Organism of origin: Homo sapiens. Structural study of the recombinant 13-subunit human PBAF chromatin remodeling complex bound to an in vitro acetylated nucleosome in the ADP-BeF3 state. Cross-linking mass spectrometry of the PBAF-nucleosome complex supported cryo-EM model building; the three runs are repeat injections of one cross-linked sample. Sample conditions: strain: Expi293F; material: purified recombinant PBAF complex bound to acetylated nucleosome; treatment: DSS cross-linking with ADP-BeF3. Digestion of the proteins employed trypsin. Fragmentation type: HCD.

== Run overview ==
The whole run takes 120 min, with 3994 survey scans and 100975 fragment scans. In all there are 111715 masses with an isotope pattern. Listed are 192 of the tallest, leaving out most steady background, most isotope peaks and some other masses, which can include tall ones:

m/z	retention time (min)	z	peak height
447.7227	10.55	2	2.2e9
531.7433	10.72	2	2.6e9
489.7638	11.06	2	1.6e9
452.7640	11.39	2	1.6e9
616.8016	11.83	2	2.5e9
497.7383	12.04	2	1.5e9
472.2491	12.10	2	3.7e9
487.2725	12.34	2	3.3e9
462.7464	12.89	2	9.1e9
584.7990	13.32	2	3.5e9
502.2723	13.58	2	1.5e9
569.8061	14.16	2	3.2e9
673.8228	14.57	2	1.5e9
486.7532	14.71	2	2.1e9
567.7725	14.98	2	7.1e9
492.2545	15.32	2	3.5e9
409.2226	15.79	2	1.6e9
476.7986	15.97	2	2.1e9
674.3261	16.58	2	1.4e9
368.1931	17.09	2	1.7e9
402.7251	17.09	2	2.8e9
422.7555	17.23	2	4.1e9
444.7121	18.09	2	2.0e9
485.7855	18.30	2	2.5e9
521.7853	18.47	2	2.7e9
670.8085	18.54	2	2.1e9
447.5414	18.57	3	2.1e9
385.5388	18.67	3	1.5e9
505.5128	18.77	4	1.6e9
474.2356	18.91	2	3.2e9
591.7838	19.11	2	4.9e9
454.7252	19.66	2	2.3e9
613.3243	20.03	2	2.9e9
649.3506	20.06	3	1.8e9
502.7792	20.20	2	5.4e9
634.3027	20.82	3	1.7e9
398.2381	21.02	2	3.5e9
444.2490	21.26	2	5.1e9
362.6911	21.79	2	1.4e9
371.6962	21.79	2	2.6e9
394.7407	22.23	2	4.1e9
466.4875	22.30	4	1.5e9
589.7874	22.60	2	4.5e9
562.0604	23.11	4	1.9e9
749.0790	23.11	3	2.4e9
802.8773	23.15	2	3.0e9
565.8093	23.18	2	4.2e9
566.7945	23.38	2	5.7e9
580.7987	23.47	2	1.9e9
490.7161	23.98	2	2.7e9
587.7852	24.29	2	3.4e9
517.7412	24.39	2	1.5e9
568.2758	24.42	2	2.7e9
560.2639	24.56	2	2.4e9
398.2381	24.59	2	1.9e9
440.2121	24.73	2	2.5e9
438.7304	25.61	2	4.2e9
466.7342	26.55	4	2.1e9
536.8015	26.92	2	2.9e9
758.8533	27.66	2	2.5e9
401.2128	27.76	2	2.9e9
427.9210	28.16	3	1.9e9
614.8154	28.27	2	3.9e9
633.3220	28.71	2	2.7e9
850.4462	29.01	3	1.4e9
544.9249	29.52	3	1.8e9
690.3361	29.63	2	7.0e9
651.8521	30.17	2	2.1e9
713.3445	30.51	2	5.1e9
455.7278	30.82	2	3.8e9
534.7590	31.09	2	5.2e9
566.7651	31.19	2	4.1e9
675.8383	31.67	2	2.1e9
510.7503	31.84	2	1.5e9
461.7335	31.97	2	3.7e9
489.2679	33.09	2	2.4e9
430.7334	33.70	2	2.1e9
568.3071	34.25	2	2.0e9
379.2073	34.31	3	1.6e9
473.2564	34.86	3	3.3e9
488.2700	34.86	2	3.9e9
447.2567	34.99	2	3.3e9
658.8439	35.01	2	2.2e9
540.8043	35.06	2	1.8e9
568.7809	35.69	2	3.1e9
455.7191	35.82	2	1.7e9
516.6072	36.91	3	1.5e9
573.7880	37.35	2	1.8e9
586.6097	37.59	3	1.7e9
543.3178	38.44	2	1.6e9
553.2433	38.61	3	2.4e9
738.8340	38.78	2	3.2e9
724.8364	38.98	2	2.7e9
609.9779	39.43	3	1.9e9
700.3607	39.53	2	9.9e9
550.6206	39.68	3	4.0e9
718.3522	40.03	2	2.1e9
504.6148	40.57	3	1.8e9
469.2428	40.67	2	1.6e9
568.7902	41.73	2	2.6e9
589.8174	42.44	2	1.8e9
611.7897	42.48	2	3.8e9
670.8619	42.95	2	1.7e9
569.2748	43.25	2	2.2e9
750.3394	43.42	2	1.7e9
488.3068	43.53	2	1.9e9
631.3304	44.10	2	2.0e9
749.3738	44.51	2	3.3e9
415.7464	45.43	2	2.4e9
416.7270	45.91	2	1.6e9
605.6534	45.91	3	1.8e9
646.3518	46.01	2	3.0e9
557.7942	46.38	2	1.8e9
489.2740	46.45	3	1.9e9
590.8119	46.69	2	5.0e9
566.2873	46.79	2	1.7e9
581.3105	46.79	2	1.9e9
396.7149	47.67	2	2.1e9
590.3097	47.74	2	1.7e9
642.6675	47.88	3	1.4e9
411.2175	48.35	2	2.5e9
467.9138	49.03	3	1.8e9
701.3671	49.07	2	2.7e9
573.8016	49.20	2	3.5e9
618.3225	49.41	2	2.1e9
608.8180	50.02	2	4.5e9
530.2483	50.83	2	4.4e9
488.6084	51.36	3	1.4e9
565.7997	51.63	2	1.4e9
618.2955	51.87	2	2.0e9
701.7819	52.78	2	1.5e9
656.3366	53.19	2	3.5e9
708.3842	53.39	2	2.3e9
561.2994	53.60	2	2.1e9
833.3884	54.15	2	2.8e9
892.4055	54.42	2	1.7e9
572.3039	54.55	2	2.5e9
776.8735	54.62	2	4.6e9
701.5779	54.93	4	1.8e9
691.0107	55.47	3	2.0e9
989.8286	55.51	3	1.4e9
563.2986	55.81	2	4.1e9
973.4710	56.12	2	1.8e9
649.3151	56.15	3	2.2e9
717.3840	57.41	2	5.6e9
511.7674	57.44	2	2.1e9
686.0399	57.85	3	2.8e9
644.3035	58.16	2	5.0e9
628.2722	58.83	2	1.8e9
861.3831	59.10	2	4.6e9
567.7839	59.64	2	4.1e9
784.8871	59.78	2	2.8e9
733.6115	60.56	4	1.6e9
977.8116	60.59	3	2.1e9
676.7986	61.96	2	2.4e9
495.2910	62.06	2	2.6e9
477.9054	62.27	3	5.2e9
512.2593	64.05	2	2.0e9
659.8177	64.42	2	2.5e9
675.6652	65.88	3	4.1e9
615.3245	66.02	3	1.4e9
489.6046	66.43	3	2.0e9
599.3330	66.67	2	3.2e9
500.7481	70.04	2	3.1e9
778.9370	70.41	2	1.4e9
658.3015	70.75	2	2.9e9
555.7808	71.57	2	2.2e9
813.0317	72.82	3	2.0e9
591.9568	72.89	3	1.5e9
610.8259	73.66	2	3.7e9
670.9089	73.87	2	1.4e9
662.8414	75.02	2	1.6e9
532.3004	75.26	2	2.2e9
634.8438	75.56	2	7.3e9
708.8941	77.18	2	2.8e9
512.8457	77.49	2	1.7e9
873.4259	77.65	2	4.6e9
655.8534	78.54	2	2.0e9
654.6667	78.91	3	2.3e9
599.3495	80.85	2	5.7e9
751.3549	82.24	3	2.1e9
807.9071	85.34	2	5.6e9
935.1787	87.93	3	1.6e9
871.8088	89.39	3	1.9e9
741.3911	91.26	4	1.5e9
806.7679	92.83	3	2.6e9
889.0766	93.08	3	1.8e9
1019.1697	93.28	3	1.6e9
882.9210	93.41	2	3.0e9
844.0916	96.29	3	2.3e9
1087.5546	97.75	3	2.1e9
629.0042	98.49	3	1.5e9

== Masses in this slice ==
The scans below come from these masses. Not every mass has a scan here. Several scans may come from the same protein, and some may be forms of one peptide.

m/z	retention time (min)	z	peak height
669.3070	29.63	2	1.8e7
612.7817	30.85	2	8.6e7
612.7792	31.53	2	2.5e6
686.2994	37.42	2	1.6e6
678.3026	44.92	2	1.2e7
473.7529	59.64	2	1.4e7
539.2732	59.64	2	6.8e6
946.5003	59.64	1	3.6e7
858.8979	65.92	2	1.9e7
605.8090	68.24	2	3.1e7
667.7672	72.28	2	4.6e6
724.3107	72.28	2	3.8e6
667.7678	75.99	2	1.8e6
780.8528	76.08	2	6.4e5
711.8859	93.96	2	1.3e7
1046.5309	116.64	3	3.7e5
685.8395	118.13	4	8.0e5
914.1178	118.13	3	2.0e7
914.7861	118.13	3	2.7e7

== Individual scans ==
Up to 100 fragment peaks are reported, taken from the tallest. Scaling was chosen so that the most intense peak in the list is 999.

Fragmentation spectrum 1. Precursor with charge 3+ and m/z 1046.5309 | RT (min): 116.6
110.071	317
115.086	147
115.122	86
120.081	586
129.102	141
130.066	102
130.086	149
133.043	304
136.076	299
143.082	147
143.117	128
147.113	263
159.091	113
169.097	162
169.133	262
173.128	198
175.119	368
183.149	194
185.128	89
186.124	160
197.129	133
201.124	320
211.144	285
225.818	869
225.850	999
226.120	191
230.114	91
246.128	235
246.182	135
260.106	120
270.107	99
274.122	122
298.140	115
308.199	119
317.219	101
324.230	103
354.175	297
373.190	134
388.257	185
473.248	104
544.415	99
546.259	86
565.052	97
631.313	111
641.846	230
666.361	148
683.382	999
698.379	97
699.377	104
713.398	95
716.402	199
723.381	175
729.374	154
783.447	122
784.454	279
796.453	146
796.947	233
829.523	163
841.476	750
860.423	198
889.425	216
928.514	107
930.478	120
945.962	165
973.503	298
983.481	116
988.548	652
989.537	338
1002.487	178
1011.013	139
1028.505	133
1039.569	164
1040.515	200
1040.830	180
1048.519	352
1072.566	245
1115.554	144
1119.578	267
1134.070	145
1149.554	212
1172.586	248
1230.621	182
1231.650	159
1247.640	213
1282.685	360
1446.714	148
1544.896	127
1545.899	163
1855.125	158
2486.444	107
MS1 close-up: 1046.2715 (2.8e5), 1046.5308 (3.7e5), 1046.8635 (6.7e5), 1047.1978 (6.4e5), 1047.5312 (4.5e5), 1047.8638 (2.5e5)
Ion assignments: y1 at 147.113; y2 at 246.182; y3 at 317.219; y4 at 388.257; y8 at 784.454; y9 at 841.476; y10 at 988.548; y11 at 1119.578; y12 at 1247.640; b6 at 729.374; b7 at 860.423; b8 at 973.503; b9 at 1072.566; b15++ at 889.425; b16++ at 945.962; b26++ at 1446.714; y1-H2O at 129.102; y1-NH3 at 130.086; y12-NH3 at 1230.621; a2 at 201.124; parent-H2O+++ at 1040.515; internal-GPD at 270.107; internal-LVC(+57.02) at 373.190; immonium F at 120.081; immonium C(cam) at 133.043
Match: VEK(+57.02)SIDMLVC(+57.02)LVSMDIQMFGPDALAAVK
Match probability: 30%
Close rivals: (+57.02)-VEKSIDMLVC(+57.02)LVSMDIQMFGPDALAAVK (confidence 30%); VE(+57.02)KSIDMLVC(+57.02)LVSMDIQMFGPDALAAVK (confidence 5%); VEKSID(+57.02)MLVC(+57.02)LVSMDIQMFGPDALAAVK (confidence 5%)
Protein: AT-rich interactive domain-containing protein 2 (ARID2, Q68CP9), if the peptide is right

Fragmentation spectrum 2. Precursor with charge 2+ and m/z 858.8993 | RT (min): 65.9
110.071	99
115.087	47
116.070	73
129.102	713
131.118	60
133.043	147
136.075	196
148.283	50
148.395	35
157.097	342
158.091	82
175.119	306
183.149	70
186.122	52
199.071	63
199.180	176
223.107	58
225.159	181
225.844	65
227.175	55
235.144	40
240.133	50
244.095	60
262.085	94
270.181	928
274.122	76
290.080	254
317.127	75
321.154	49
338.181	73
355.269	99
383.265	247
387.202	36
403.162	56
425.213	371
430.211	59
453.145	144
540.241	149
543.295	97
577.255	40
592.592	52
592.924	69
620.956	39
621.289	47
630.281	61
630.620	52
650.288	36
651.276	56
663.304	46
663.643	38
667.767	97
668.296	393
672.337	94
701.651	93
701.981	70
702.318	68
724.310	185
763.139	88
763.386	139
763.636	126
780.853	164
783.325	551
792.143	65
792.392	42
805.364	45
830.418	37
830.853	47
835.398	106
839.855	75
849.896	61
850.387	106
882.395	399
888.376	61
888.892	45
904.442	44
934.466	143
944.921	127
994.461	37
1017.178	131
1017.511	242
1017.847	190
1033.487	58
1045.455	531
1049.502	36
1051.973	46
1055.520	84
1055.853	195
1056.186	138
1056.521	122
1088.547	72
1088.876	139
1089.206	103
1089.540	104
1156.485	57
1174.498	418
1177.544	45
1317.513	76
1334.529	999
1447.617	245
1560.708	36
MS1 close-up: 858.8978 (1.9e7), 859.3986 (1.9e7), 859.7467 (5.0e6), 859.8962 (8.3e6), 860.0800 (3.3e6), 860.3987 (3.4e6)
Ion assignments: y1 at 175.119; y2 at 338.181; y3 at 425.213; y4 at 540.241; y5 at 668.296; y6 at 783.325; y7 at 882.395; y8 at 1045.455; y9 at 1174.498; y10 at 1334.529; y10++ at 667.767; y11 at 1447.617; y11++ at 724.310; y12 at 1560.708; y12++ at 780.853; b2 at 157.097; b3 at 270.181; b4 at 383.265; b5 at 543.295; b6 at 672.337; b7 at 835.398; b8 at 934.466; b9 at 1049.502; b10 at 1177.544; y1-NH3 at 158.091; y2-NH3 at 321.154; y5-H2O at 650.288; y5-NH3 at 651.276; y9-H2O at 1156.485; y10-NH3 at 1317.513; a2 at 129.102; a4 at 355.269; parent-H2O++ at 849.896; parent-NH3++ at 850.387; internal-LI-CO at 199.180; internal-LI at 227.175; internal-DQ at 244.095; internal-C(+57.02)E-CO at 262.085; internal-IC(+57.02) at 274.122; internal-C(+57.02)E at 290.080; internal-LIC(+57.02) at 387.202; internal-IC(+57.02)E at 403.162; internal-C(+57.02)EY at 453.145; immonium C(cam) at 133.043; immonium Y at 136.075
Match: GVLIC(+57.02)EYVDQDSYR
Match probability: 99%
Close rivals: none
Protein: AT-rich interactive domain-containing protein 2 (ARID2, Q68CP9)

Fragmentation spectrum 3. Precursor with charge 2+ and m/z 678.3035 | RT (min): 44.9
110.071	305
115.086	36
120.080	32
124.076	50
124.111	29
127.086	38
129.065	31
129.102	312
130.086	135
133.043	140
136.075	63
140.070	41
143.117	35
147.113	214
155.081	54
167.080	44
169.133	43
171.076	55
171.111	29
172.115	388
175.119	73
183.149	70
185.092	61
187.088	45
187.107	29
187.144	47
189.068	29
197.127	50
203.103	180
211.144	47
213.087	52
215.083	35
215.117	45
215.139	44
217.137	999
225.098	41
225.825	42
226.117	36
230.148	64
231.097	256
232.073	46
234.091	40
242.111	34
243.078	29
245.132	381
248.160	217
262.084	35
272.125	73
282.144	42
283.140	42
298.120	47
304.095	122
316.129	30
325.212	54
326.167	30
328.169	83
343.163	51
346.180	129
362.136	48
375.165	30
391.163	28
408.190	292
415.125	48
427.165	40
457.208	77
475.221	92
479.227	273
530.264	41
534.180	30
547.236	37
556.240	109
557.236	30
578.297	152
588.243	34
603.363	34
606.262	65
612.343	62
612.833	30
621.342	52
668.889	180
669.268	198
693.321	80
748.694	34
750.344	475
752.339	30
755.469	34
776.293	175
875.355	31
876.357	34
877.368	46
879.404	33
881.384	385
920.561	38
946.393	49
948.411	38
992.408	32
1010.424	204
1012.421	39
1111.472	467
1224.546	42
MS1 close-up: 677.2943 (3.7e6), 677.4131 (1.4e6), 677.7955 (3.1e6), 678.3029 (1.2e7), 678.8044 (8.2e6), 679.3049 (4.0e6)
Ion assignments: y1 at 147.113; y2 at 248.160; y3 at 408.190; y4 at 479.227; y5 at 578.297; y6 at 693.321; y7 at 750.344; y8 at 881.384; y9 at 1010.424; y10 at 1111.472; y10++ at 556.240; y11 at 1224.546; b2 at 245.132; b3 at 346.180; b4 at 475.221; b5 at 606.262; b9 at 948.411; y1-H2O at 129.102; y1-NH3 at 130.086; y2-H2O at 230.148; y3-NH3 at 391.163; y9-H2O at 992.408; y10-H2O++ at 547.236; b3-H2O at 328.169; b4-H2O at 457.208; a2 at 217.137; internal-VA-CO at 143.117; internal-VA at 171.111; internal-LT-CO at 187.144; internal-MG at 189.068; internal-LT-H2O at 197.127; internal-TE-CO at 203.103; internal-TE-H2O at 213.087; internal-LT at 215.139; internal-TE at 231.097; internal-AC(+57.02) at 232.073; internal-C(+57.02)T-CO at 234.091; internal-C(+57.02)T at 262.084; internal-GDV at 272.125; internal-MGD at 304.095; internal-GDVA at 343.163; internal-TEM at 362.136; immonium C(cam) at 133.043
Match: MLTEMGDVAC(+57.02)TK
Match probability: 99%
Close rivals: none
Protein: AT-rich interactive domain-containing protein 2 (ARID2, Q68CP9)

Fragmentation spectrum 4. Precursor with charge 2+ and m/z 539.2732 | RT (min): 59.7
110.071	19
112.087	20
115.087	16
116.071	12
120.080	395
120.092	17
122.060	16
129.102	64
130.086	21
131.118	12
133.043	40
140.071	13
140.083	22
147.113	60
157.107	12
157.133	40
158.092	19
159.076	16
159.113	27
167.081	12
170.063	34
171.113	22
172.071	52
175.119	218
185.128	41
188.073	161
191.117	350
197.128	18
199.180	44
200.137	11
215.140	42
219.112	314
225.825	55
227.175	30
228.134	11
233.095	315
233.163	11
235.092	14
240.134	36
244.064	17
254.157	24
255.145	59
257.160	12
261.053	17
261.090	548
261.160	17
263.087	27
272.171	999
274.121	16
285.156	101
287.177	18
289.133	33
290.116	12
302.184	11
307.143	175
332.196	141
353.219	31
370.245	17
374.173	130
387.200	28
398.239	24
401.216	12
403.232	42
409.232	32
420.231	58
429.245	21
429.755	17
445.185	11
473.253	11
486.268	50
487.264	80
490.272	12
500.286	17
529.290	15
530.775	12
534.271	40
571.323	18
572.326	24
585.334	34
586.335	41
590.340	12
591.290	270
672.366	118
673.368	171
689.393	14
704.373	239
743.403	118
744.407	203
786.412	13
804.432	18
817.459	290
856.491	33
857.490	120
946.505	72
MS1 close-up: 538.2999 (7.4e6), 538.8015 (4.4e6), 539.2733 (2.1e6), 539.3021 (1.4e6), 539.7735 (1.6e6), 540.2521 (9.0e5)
Ion assignments: y1 at 147.113; y2 at 307.143; y3 at 420.231; y4 at 534.271; y5 at 591.290; y6 at 704.373; y7 at 817.459; y7++ at 409.232; y8 at 946.505; b2 at 261.090; b3 at 374.173; b4 at 487.264; y1-H2O at 129.102; y1-NH3 at 130.086; y2-H2O at 289.133; y2-NH3 at 290.116; a2 at 233.095; internal-LGN at 285.156; internal-ILGN at 398.239; internal-GNLC(+57.02) at 445.185; immonium C(cam) at 133.043
Match: MEILGNLC(+57.02)K
Match probability: 99%
Close rivals: none
Protein: AT-rich interactive domain-containing protein 2 (ARID2, Q68CP9)

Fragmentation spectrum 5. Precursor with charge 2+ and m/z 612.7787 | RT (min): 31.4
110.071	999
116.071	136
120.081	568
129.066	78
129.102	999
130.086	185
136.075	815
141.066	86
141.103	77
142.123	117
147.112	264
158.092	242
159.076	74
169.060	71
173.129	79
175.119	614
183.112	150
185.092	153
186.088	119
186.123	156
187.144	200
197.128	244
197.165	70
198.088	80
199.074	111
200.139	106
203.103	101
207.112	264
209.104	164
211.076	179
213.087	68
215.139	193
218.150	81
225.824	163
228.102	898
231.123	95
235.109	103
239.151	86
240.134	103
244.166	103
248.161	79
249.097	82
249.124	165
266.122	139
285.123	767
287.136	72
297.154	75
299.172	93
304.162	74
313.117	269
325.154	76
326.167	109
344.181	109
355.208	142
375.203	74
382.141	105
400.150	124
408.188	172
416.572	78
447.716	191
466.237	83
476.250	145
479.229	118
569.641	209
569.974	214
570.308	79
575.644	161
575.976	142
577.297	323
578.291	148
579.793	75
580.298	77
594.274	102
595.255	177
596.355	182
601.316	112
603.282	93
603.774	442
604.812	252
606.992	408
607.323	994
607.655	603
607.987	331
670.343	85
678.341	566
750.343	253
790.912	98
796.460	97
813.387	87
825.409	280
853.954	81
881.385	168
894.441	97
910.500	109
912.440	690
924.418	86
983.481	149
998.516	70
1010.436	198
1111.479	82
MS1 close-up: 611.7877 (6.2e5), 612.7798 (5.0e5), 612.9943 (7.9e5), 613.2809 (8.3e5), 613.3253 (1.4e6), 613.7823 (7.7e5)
Relative to scan 3, the neutral mass is about 131.05 Da lighter. The peaks in common include that scan's y2, y3, y4, y5, y7, y8, y9 and y10. Moved by the same mass: scan 3's b4 to 344.181 (b3 here).
Ion assignments: y1 at 147.112; y2 at 248.161; y3 at 408.188; y4 at 479.229; y5 at 578.291; y7 at 750.343; y8 at 881.385; y9 at 1010.436; y10 at 1111.479; b2 at 215.139; b3 at 344.181; y1-H2O at 129.102; y1-NH3 at 130.086; b2-H2O at 197.128; b3-H2O at 326.167; a2 at 187.144; parent-H2O++ at 603.774
Match: LTEMGDVAC(+57.02)TK
Match probability: 90%
Close rivals: none
Protein: AT-rich interactive domain-containing protein 2 (ARID2, Q68CP9)

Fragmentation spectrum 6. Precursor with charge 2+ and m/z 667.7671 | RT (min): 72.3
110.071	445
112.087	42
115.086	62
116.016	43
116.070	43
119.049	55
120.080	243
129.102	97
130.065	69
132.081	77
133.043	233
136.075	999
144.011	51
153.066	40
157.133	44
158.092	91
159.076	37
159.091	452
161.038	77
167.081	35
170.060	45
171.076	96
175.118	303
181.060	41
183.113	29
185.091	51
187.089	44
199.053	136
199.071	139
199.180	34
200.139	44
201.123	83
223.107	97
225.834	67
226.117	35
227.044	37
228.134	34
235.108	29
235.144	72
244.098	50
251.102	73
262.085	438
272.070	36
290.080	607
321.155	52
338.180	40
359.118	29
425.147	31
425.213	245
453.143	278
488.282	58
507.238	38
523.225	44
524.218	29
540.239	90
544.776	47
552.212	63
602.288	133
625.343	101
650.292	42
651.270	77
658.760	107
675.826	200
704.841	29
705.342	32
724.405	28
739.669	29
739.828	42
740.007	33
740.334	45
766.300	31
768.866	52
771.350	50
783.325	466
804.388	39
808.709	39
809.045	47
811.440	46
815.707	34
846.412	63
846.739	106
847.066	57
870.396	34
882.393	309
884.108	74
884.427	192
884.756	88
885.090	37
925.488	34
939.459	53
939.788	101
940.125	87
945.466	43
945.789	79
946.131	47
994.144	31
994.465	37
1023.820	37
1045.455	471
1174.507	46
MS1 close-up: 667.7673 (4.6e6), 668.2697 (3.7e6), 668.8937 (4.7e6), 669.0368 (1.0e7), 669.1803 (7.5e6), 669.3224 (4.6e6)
Compared with scan 2, the neutral mass is about 382.26 Da lighter. Recurring here: scan 2's y1, y2, y3, y4, y6, y7, y8 and y9. Moved by the same mass: that scan's b6 to 290.080 (b2 here), b7 to 453.143 (b3 here), b8 to 552.212 (b4 here).
Ion assignments: y1 at 175.118; y2 at 338.180; y3 at 425.213; y4 at 540.239; y6 at 783.325; y7 at 882.393; y8 at 1045.455; y9 at 1174.507; b2 at 290.080; b3 at 453.143; b4 at 552.212; y1-NH3 at 158.092; y2-NH3 at 321.155; y5-H2O at 650.292; y5-NH3 at 651.270; y6-NH3 at 766.300; b2-H2O at 272.070; a1 at 133.043; a2 at 262.085; a3 at 425.147; a4 at 524.218; parent-H2O++ at 658.760; internal-SY-CO at 223.107; internal-SY at 251.102; internal-DQD at 359.118; immonium R-NH3 at 112.087; immonium Y at 136.075
Match: C(+57.02)EYVDQDSYR
Match probability: 99%
Close rivals: none
Protein: AT-rich interactive domain-containing protein 2 (ARID2, Q68CP9)

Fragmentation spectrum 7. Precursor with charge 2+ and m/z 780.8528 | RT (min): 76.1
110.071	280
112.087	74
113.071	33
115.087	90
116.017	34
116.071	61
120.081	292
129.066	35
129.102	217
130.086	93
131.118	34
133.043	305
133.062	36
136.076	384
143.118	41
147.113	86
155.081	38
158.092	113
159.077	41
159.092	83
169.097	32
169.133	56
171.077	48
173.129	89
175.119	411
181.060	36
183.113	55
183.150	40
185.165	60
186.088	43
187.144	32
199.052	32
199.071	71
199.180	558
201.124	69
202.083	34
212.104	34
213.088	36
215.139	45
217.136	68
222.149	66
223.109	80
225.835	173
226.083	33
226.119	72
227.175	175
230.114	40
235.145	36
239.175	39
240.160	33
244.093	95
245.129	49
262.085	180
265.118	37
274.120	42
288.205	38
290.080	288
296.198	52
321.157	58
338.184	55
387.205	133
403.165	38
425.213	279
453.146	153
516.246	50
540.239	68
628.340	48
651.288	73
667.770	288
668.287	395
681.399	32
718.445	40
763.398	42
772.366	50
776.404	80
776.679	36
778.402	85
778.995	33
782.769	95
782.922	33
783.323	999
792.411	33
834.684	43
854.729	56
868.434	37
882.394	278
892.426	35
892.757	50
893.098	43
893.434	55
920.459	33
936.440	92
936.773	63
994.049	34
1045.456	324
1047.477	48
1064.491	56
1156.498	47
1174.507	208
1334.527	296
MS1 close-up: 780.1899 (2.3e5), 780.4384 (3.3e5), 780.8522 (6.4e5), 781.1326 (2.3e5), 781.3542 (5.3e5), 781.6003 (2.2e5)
Against scan 2, the neutral mass is about 156.09 Da lighter. The peaks in common include scan 2's y3, y4, y6, y7, y8, y9, y10 and y10++. Shifted by that mass: scan 2's b4 to 227.175 (b2 here), b5 to 387.205 (b3 here), b6 to 516.246 (b4 here).
Ion assignments: y1 at 175.119; y2 at 338.184; y3 at 425.213; y4 at 540.239; y6 at 783.323; y7 at 882.394; y8 at 1045.456; y9 at 1174.507; y10 at 1334.527; y10++ at 667.770; b2 at 227.175; b3 at 387.205; b4 at 516.246; y1-NH3 at 158.092; y2-NH3 at 321.157; y9-H2O at 1156.498; a2 at 199.180; internal-DQ at 244.093; internal-C(+57.02)E-CO at 262.085; internal-IC(+57.02) at 274.120; internal-C(+57.02)E at 290.080; internal-IC(+57.02)E at 403.165; internal-C(+57.02)EY at 453.146; immonium R-NH3 at 112.087; immonium C(cam) at 133.043; immonium Y at 136.076
Match: LIC(+57.02)EYVDQDSYR
Match probability: 99%
Close rivals: none
Protein: AT-rich interactive domain-containing protein 2 (ARID2, Q68CP9)

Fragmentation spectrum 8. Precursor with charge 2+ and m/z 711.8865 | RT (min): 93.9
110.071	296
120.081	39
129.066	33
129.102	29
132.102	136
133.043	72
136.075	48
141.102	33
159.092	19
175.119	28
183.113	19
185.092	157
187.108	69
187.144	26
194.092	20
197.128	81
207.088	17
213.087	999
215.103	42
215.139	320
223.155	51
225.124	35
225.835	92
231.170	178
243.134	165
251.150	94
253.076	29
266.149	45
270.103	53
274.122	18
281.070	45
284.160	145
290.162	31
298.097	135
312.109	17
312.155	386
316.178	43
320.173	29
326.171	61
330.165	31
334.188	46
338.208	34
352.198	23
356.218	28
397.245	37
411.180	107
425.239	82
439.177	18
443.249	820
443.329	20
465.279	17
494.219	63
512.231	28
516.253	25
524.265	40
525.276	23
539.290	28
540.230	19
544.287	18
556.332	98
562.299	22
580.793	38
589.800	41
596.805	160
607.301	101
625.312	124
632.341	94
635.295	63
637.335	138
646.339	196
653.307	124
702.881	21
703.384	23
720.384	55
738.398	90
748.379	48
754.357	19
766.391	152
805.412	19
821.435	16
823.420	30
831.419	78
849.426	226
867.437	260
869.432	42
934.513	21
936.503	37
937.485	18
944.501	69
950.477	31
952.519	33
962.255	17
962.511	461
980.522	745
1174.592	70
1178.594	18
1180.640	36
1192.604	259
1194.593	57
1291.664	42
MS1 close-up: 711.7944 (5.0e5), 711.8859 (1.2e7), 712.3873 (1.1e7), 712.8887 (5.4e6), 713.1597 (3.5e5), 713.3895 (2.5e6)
Ion assignments: y1 at 132.102; y2 at 231.170; y4 at 443.249; y5 at 556.332; y10 at 1180.640; b2 at 243.134; b3 at 356.218; b4 at 516.253; b5 at 653.307; b6 at 766.391; b7 at 867.437; b8 at 980.522; b9++ at 539.290; b10 at 1192.604; b10++ at 596.805; b11 at 1291.664; b11++ at 646.339; y4-H2O at 425.239; y9-H2O++ at 525.276; b2-H2O at 225.124; b3-H2O at 338.208; b5-H2O at 635.295; b6-H2O at 748.379; b7-H2O at 849.426; b8-H2O at 962.511; b10-H2O at 1174.592; b11-H2O++ at 637.335; a2 at 215.139; a5 at 625.312; a6 at 738.398; parent-H2O++ at 702.881; internal-PD-CO at 185.092; internal-DV-CO at 187.108; internal-PD at 213.087; internal-DV at 215.103; internal-HL-CO at 223.155; internal-HL at 251.150; internal-C(+57.02)H-CO at 270.103; internal-IC(+57.02) at 274.122; internal-C(+57.02)H at 298.097; internal-PDV at 312.155; internal-LPD at 326.171; internal-HLT-H2O at 334.188; internal-HLT at 352.198; internal-IC(+57.02)H at 411.180; internal-HLTL at 465.279; internal-C(+57.02)HLT at 512.231; internal-IIC(+57.02)H at 524.265; immonium H at 110.071; immonium C(cam) at 133.043; parent-H2O++ 13C at 703.384
Match: EIIC(+57.02)HLTLPDVL
Match probability: 99%
Close rivals: none
Protein: AT-rich interactive domain-containing protein 2 (ARID2, Q68CP9)

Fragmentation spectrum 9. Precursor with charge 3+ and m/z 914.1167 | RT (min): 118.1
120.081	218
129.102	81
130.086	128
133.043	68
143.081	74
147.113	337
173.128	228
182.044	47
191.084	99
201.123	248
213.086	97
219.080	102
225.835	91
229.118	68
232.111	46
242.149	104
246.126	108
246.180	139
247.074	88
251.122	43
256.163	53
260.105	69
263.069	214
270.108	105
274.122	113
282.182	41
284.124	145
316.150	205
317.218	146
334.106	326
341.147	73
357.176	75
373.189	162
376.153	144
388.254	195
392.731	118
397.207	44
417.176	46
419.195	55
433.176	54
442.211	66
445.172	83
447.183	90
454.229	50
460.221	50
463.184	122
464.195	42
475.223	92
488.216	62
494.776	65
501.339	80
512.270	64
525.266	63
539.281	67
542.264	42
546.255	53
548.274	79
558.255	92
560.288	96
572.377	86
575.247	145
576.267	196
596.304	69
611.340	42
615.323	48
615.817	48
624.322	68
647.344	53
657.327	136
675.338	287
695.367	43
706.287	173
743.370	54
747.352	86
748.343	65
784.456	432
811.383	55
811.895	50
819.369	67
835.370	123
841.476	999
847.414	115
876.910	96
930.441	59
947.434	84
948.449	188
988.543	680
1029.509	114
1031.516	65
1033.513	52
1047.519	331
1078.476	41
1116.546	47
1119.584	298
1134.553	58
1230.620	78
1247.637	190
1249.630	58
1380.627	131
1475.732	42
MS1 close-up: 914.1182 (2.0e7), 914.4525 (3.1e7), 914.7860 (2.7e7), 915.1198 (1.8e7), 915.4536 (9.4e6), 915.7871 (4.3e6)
Ion assignments: y1 at 147.113; y2 at 246.180; y3 at 317.218; y4 at 388.254; y5 at 501.339; y6 at 572.377; y8 at 784.456; y8++ at 392.731; y9 at 841.476; y10 at 988.543; y10++ at 494.776; y11 at 1119.584; y11++ at 560.288; y12 at 1247.637; y12++ at 624.322; y16++ at 847.414; y19++ at 1033.513; b2 at 201.123; b3 at 316.150; b4 at 463.184; b5 at 576.267; b6 at 675.338; b7 at 835.370; b8 at 948.449; b9 at 1047.519; b10 at 1134.553; b12 at 1380.627; y1-H2O at 129.102; y1-NH3 at 130.086; y12-NH3 at 1230.620; y12-H2O++ at 615.323; y12-NH3++ at 615.817; b4-H2O at 445.172; b5-CH4SO at 512.270; b5-H2O at 558.255; b6-CH4SO at 611.340; b6-H2O at 657.327; b8-H2O at 930.441; b9-H2O at 1029.509; b10-H2O at 1116.546; a2 at 173.128; a5 at 548.274; a6 at 647.344; internal-AA at 143.081; internal-SM-CO at 191.084; internal-PD at 213.086; internal-SM at 219.080; internal-ID at 229.118; internal-VC(+57.02)-CO at 232.111; internal-IQ at 242.149; internal-C(+57.02)L-CO at 246.126; internal-MD at 247.074; internal-ALA at 256.163; internal-VC(+57.02) at 260.105; internal-DM(+15.99) at 263.069; internal-GPD at 270.108; internal-C(+57.02)L at 274.122; internal-PDA at 284.124; internal-SMD at 334.106; internal-GPDA at 341.147; internal-DIQ at 357.176; internal-LVC(+57.02) at 373.189; internal-IDM(+15.99) at 376.153; internal-PDAL at 397.207; internal-FGPD at 417.176; internal-VSMD at 433.176; internal-C(+57.02)LVS at 460.221; internal-QMFG at 464.195; internal-DM(+15.99)LV at 475.223; internal-MDIQ at 488.216; internal-PDALAA at 539.281; immonium F at 120.081; immonium C(cam) at 133.043
Match: SIDM(+15.99)LVC(+57.02)LVSMDIQMFGPDALAAVK
Match probability: 99%
Close rivals: none
Protein: AT-rich interactive domain-containing protein 2 (ARID2, Q68CP9)

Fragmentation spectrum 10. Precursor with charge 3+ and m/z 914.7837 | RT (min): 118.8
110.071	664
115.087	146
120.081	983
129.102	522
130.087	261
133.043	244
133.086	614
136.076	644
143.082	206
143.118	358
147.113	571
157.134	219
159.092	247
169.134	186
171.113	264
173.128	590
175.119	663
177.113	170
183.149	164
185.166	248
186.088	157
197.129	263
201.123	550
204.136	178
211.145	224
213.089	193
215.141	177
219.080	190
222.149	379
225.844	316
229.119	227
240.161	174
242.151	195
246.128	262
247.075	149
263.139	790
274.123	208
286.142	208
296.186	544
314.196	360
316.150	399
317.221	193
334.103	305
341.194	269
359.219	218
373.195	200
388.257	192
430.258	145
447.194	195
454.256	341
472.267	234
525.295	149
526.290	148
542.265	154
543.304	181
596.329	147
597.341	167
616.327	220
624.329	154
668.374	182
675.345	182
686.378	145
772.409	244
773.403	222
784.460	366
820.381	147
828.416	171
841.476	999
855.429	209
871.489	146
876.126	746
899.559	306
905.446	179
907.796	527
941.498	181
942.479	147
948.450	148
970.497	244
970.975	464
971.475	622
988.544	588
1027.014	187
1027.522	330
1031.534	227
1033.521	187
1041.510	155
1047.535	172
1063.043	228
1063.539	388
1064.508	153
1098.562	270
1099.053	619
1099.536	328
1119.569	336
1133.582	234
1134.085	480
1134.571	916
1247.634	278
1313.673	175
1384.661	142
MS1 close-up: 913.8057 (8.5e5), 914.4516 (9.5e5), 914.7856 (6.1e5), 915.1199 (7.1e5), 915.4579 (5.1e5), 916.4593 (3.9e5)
Ion assignments: y1 at 147.113; y3 at 317.221; y4 at 388.257; y8 at 784.460; y9 at 841.476; y10 at 988.544; y11 at 1119.569; y12 at 1247.634; y12++ at 624.329; y16++ at 855.429; y19++ at 1041.510; b2 at 201.123; b3 at 316.150; b4 at 447.194; b9 at 1031.534; y1-H2O at 129.102; y1-NH3 at 130.087; b5-H2O at 542.265; a2 at 173.128; internal-AAV at 242.151; immonium F at 120.081; immonium C(cam) at 133.043
Match: SIDMLVC(+57.02)LVSM(+15.99)DIQMFGPDALAAVK at M+2
Match probability: 75%
Close rivals: SIDMLVC(+57.02)LVSMDIQM(+15.99)FGPDALAAVK at M+2 (confidence 15%); SIDM(+15.99)LVC(+57.02)LVSMDIQMFGPDALAAVK at M+2 (confidence 5%)
Protein: AT-rich interactive domain-containing protein 2 (ARID2, Q68CP9)

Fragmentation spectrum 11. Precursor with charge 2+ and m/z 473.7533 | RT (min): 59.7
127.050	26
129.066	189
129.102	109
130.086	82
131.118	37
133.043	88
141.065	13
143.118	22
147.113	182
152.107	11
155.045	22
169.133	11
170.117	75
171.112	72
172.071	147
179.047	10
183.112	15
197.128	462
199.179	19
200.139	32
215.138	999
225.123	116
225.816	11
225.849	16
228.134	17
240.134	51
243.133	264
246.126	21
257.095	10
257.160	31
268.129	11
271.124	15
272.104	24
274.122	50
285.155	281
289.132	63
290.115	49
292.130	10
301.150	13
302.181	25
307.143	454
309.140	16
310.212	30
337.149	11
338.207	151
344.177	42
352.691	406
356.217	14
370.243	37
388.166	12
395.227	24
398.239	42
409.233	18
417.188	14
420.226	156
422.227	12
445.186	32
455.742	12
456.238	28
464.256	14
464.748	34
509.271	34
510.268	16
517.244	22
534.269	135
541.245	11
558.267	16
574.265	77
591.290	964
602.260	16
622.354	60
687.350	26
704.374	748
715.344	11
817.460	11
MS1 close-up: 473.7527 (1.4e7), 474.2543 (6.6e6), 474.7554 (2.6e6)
Relative to scan 4, this peptide measures about 131.04 Da lighter. The two peak together, so the shorter may have broken off the longer in the ion source. Shared peaks include that scan's y1, y2, y3, y4, y5, y6, y7 and y7++. Shifted by that mass: scan 4's b3 to 243.133 (b2 here), b4 to 356.217 (b3 here).
Ion assignments: y1 at 147.113; y2 at 307.143; y3 at 420.226; y4 at 534.269; y5 at 591.290; y6 at 704.374; y6++ at 352.691; y7 at 817.460; y7++ at 409.233; b2 at 243.133; b3 at 356.217; y1-H2O at 129.102; y1-NH3 at 130.086; y2-H2O at 289.132; y2-NH3 at 290.115; y4-NH3 at 517.244; y5-NH3 at 574.265; y6-NH3 at 687.350; y6-NH3++ at 344.177; b2-H2O at 225.123; b3-H2O at 338.207; b4-H2O at 395.227; b5-H2O at 509.271; b6-H2O at 622.354; a2 at 215.138; parent-H2O++ at 464.748; internal-LG-CO at 143.118; internal-LG at 171.112; internal-GN at 172.071; internal-NL-CO at 200.139; internal-NL at 228.134; internal-LC(+57.02)-CO at 246.126; internal-LC(+57.02) at 274.122; internal-LGN at 285.155; internal-NLC(+57.02) at 388.166; internal-ILGN at 398.239; internal-GNLC(+57.02) at 445.186; immonium C(cam) at 133.043
Match: EILGNLC(+57.02)K
Match probability: 99%
Close rivals: none
Protein: AT-rich interactive domain-containing protein 2 (ARID2, Q68CP9)

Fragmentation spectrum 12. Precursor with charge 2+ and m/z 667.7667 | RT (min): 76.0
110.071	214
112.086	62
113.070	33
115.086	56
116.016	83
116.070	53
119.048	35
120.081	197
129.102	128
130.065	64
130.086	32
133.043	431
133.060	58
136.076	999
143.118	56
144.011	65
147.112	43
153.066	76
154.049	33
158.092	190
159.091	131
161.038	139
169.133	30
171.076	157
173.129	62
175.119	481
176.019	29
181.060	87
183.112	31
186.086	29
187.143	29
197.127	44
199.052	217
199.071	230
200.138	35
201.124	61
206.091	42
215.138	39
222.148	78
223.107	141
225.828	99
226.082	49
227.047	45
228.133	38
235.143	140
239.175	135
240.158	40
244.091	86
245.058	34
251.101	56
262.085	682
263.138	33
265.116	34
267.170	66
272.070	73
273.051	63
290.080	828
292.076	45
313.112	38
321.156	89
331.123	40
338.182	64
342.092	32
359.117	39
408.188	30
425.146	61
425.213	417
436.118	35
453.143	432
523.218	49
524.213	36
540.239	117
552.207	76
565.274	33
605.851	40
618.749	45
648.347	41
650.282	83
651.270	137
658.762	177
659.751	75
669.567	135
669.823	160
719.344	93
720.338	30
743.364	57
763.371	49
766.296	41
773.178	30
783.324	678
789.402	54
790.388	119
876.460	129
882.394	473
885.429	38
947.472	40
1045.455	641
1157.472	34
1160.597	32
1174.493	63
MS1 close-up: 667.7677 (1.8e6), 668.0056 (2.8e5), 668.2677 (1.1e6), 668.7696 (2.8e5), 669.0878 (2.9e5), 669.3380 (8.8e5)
The same precursor as scan 6, but 4 min later. Shared peaks include that scan's y1, y2, y3, y4, y6, y7, y8 and y9.
Ion assignments: y1 at 175.119; y2 at 338.182; y3 at 425.213; y4 at 540.239; y6 at 783.324; y7 at 882.394; y8 at 1045.455; y9 at 1174.493; b2 at 290.080; b3 at 453.143; b4 at 552.207; y1-NH3 at 158.092; y2-NH3 at 321.156; y3-NH3 at 408.188; y4-NH3 at 523.218; y5-H2O at 650.282; y5-NH3 at 651.270; y6-NH3 at 766.296; y9-NH3 at 1157.472; b2-H2O at 272.070; a1 at 133.043; a2 at 262.085; a3 at 425.146; a4 at 524.213; parent-H2O++ at 658.762; internal-SY-CO at 223.107; internal-YV-CO at 235.143; internal-DQ at 244.091; internal-SY at 251.101; internal-YV at 263.138; internal-QDS-H2O at 313.112; internal-QDS at 331.123; internal-DQD at 359.117; immonium R-NH3 at 112.086; immonium Y at 136.076
Match: C(+57.02)EYVDQDSYR
Match probability: 99%
Close rivals: none
Protein: AT-rich interactive domain-containing protein 2 (ARID2, Q68CP9)

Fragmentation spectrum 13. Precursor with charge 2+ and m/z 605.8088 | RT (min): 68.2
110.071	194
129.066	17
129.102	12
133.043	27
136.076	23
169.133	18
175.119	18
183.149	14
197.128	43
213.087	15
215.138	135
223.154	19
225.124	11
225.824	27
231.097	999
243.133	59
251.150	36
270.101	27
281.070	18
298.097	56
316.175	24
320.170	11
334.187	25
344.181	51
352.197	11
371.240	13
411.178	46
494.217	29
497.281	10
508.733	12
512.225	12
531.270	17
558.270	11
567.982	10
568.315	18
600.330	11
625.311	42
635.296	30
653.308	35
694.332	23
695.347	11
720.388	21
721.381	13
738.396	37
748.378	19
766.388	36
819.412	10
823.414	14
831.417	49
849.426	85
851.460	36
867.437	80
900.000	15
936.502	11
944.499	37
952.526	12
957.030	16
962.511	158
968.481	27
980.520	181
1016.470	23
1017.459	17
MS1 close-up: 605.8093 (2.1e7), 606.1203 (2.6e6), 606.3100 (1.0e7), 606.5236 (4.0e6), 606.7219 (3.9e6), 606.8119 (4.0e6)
Against scan 8, this peptide measures about 212.16 Da lighter. Shared peaks include scan 8's b2, b5, b6, b7 and b8. Moved by the same mass: that scan's y4 to 231.097 (y2 here), y5 to 344.181 (y3 here), y10 to 968.481 (y8 here).
Ion assignments: y2 at 231.097; y3 at 344.181; y8 at 968.481; b2 at 243.133; b5 at 653.308; b6 at 766.388; b7 at 867.437; b8 at 980.520; y2-H2O at 213.087; b2-H2O at 225.124; b5-H2O at 635.296; b6-H2O at 748.378; b7-H2O at 849.426; b8-H2O at 962.511; a2 at 215.138; a5 at 625.311; a6 at 738.396; a8 at 952.526; internal-HL-CO at 223.154; internal-HL at 251.150; internal-C(+57.02)H-CO at 270.101; internal-C(+57.02)H at 298.097; internal-HLT-H2O at 334.187; internal-HLT at 352.197; internal-IC(+57.02)H at 411.178; internal-C(+57.02)HLT at 512.225; immonium H at 110.071; immonium C(cam) at 133.043
Match: EIIC(+57.02)HLTLPD
Match probability: 99%
Close rivals: none
Protein: AT-rich interactive domain-containing protein 2 (ARID2, Q68CP9)

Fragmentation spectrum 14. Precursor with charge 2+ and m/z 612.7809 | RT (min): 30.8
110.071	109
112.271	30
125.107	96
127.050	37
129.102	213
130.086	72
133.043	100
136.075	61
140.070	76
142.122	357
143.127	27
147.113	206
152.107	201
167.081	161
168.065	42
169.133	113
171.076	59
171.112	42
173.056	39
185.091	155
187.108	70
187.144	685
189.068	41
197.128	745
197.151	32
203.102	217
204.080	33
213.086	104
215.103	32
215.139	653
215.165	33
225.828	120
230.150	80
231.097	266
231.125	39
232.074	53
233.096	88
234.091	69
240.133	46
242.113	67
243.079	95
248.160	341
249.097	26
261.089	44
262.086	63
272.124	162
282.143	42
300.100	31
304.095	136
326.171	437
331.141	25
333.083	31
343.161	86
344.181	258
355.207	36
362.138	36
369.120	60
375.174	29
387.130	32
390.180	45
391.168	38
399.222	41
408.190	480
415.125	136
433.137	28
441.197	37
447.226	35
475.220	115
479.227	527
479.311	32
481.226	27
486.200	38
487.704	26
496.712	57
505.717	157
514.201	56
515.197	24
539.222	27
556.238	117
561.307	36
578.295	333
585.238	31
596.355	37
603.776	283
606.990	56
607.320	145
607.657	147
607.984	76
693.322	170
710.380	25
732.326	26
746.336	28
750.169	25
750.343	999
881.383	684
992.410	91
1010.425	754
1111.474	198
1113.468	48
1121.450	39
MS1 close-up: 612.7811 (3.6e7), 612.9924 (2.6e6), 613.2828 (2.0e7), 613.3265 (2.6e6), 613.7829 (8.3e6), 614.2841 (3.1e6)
Same precursor as scan 5. Shared peaks include that scan's y2, y3, y4, y5, y7, y8, y9 and y10.
Ion assignments: y1 at 147.113; y2 at 248.160; y3 at 408.190; y4 at 479.227; y5 at 578.295; y6 at 693.322; y7 at 750.343; y8 at 881.383; y8++ at 441.197; y9 at 1010.425; y9++ at 505.717; y10 at 1111.474; y10++ at 556.238; b2 at 215.139; b3 at 344.181; b4 at 475.220; b7 at 746.336; y1-H2O at 129.102; y1-NH3 at 130.086; y2-H2O at 230.150; y3-H2O at 390.180; y7-H2O at 732.326; y9-H2O at 992.410; y9-H2O++ at 496.712; b2-H2O at 197.128; b3-H2O at 326.171; a2 at 187.144; a4 at 447.226; parent-H2O++ at 603.776; internal-VA at 171.112; internal-GD at 173.056; internal-DV-CO at 187.108; internal-MG at 189.068; internal-TE-CO at 203.102; internal-AC(+57.02)-CO at 204.080; internal-TE-H2O at 213.086; internal-DV at 215.103; internal-TE at 231.097; internal-AC(+57.02) at 232.074; internal-EM-CO at 233.096; internal-C(+57.02)T-CO at 234.091; internal-EM-H2O at 243.079; internal-EM at 261.089; internal-C(+57.02)T at 262.086; internal-GDV at 272.124; internal-MGD at 304.095; internal-VAC(+57.02) at 331.141; internal-GDVA at 343.161; internal-TEM at 362.138; internal-EMGD at 433.137; immonium C(cam) at 133.043
Match: LTEMGDVAC(+57.02)TK
Match probability: 99%
Close rivals: none
Protein: AT-rich interactive domain-containing protein 2 (ARID2, Q68CP9)

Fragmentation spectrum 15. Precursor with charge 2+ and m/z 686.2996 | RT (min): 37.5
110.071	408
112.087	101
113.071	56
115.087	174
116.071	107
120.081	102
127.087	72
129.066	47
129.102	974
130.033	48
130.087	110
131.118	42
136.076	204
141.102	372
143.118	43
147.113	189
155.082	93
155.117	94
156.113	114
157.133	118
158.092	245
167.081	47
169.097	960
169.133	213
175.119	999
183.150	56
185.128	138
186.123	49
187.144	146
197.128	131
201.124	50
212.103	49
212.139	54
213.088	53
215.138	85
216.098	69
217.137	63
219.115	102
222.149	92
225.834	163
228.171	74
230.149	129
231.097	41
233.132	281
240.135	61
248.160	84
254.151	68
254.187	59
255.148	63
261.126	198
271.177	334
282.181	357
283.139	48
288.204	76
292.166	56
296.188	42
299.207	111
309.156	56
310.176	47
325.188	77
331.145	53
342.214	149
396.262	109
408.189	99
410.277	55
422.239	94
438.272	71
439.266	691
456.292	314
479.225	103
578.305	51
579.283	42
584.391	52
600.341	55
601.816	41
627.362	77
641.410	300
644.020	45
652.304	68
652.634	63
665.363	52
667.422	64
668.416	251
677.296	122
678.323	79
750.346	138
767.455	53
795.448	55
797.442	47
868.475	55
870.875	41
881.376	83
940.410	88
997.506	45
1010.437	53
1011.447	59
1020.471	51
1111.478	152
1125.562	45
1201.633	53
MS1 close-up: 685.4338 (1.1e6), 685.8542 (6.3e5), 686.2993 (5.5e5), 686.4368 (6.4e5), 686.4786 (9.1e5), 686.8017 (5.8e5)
Relative to scan 3, the neutral mass is about 15.99 Da heavier. The peaks in common include that scan's y2, y3, y4, y5, y7, y8, y9 and y10. Shifted by that mass: scan 3's b2 to 261.126.
Ion assignments: y1 at 147.113; y2 at 248.160; y3 at 408.189; y4 at 479.225; y5 at 578.305; y7 at 750.346; y8 at 881.376; y9 at 1010.437; y10 at 1111.478; b2 at 261.126; y1-H2O at 129.102; y1-NH3 at 130.087; y2-H2O at 230.149; b2-CH4SO at 197.128; a2 at 233.132; parent-H2O++ at 677.296; y9 13C at 1011.447
Match: M(+15.99)LTEMGDVAC(+57.02)TK
Match probability: 90%
Close rivals: none
Protein: AT-rich interactive domain-containing protein 2 (ARID2, Q68CP9)

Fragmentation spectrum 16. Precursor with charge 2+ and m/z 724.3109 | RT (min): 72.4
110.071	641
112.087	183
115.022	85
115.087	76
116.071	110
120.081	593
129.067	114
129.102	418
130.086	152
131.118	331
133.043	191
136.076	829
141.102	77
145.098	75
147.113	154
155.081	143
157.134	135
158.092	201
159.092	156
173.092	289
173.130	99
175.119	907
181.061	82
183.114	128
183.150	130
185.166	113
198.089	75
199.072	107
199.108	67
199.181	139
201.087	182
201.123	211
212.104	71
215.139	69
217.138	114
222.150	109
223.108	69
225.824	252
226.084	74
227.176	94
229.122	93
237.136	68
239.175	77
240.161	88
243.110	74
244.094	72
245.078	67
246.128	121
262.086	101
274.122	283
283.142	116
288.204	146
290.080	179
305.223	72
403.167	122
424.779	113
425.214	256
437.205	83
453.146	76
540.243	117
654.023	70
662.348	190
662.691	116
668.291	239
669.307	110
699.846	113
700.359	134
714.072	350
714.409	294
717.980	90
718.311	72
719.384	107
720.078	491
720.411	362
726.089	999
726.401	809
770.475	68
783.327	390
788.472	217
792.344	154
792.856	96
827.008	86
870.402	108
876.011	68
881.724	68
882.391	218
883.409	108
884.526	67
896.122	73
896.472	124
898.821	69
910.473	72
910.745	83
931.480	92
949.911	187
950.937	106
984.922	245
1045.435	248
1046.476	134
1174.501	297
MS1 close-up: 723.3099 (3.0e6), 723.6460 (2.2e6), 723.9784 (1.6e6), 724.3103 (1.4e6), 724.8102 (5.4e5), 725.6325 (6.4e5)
Compared with scan 7, this peptide measures about 113.08 Da lighter. Shared peaks include scan 7's y1, y3, y4, y6, y7 and y9. Moved by the same mass: scan 7's b3 to 274.122 (b2 here), b4 to 403.167 (b3 here).
Ion assignments: y1 at 175.119; y3 at 425.214; y4 at 540.243; y5 at 668.291; y6 at 783.327; y7 at 882.391; y9 at 1174.501; b2 at 274.122; b3 at 403.167; y1-NH3 at 158.092; a2 at 246.128; internal-C(+57.02)EY at 453.146; immonium R-NH3 at 112.087; immonium C(cam) at 133.043; immonium Y at 136.076
Match: IC(+57.02)EYVDQDSYR
Match probability: 99%
Close rivals: none
Protein: AT-rich interactive domain-containing protein 2 (ARID2, Q68CP9)

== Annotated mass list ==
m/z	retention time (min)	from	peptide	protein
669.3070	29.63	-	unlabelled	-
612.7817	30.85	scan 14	LTEMGDVAC(+57.02)TK	ARID2
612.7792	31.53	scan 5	LTEMGDVAC(+57.02)TK	ARID2
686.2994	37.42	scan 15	M(+15.99)LTEMGDVAC(+57.02)TK	ARID2
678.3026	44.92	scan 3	MLTEMGDVAC(+57.02)TK	ARID2
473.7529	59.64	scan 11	EILGNLC(+57.02)K	ARID2
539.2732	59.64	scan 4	MEILGNLC(+57.02)K	ARID2
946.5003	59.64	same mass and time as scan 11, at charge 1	EILGNLC(+57.02)K	ARID2
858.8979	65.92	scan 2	GVLIC(+57.02)EYVDQDSYR	ARID2
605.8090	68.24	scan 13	EIIC(+57.02)HLTLPD	ARID2
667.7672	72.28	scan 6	C(+57.02)EYVDQDSYR	ARID2
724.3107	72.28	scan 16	IC(+57.02)EYVDQDSYR	ARID2
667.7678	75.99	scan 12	C(+57.02)EYVDQDSYR	ARID2
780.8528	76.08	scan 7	LIC(+57.02)EYVDQDSYR	ARID2
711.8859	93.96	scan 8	EIIC(+57.02)HLTLPDVL	ARID2
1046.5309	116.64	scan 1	VEK(+57.02)SIDMLVC(+57.02)LVSMDIQMFGPDALAAVK (only a guess)	ARID2, if the peptide is right
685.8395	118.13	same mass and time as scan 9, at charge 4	SIDM(+15.99)LVC(+57.02)LVSMDIQMFGPDALAAVK	ARID2
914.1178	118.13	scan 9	SIDM(+15.99)LVC(+57.02)LVSMDIQMFGPDALAAVK	ARID2
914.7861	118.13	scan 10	SIDMLVC(+57.02)LVSM(+15.99)DIQMFGPDALAAVK at M+2 (site uncertain)	ARID2

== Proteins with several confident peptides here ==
- Scans 2, 3, 4, 5, 6, 7, 8, 9, 10, 11, 12, 13, 14, 15 and 16: 11 peptides of AT-rich interactive domain-containing protein 2 (ARID2, Q68CP9). These scans cover residues 375-383, 388-413, 424-435 and 442-466 of its 1835 residues. Scan 1 may belong here too.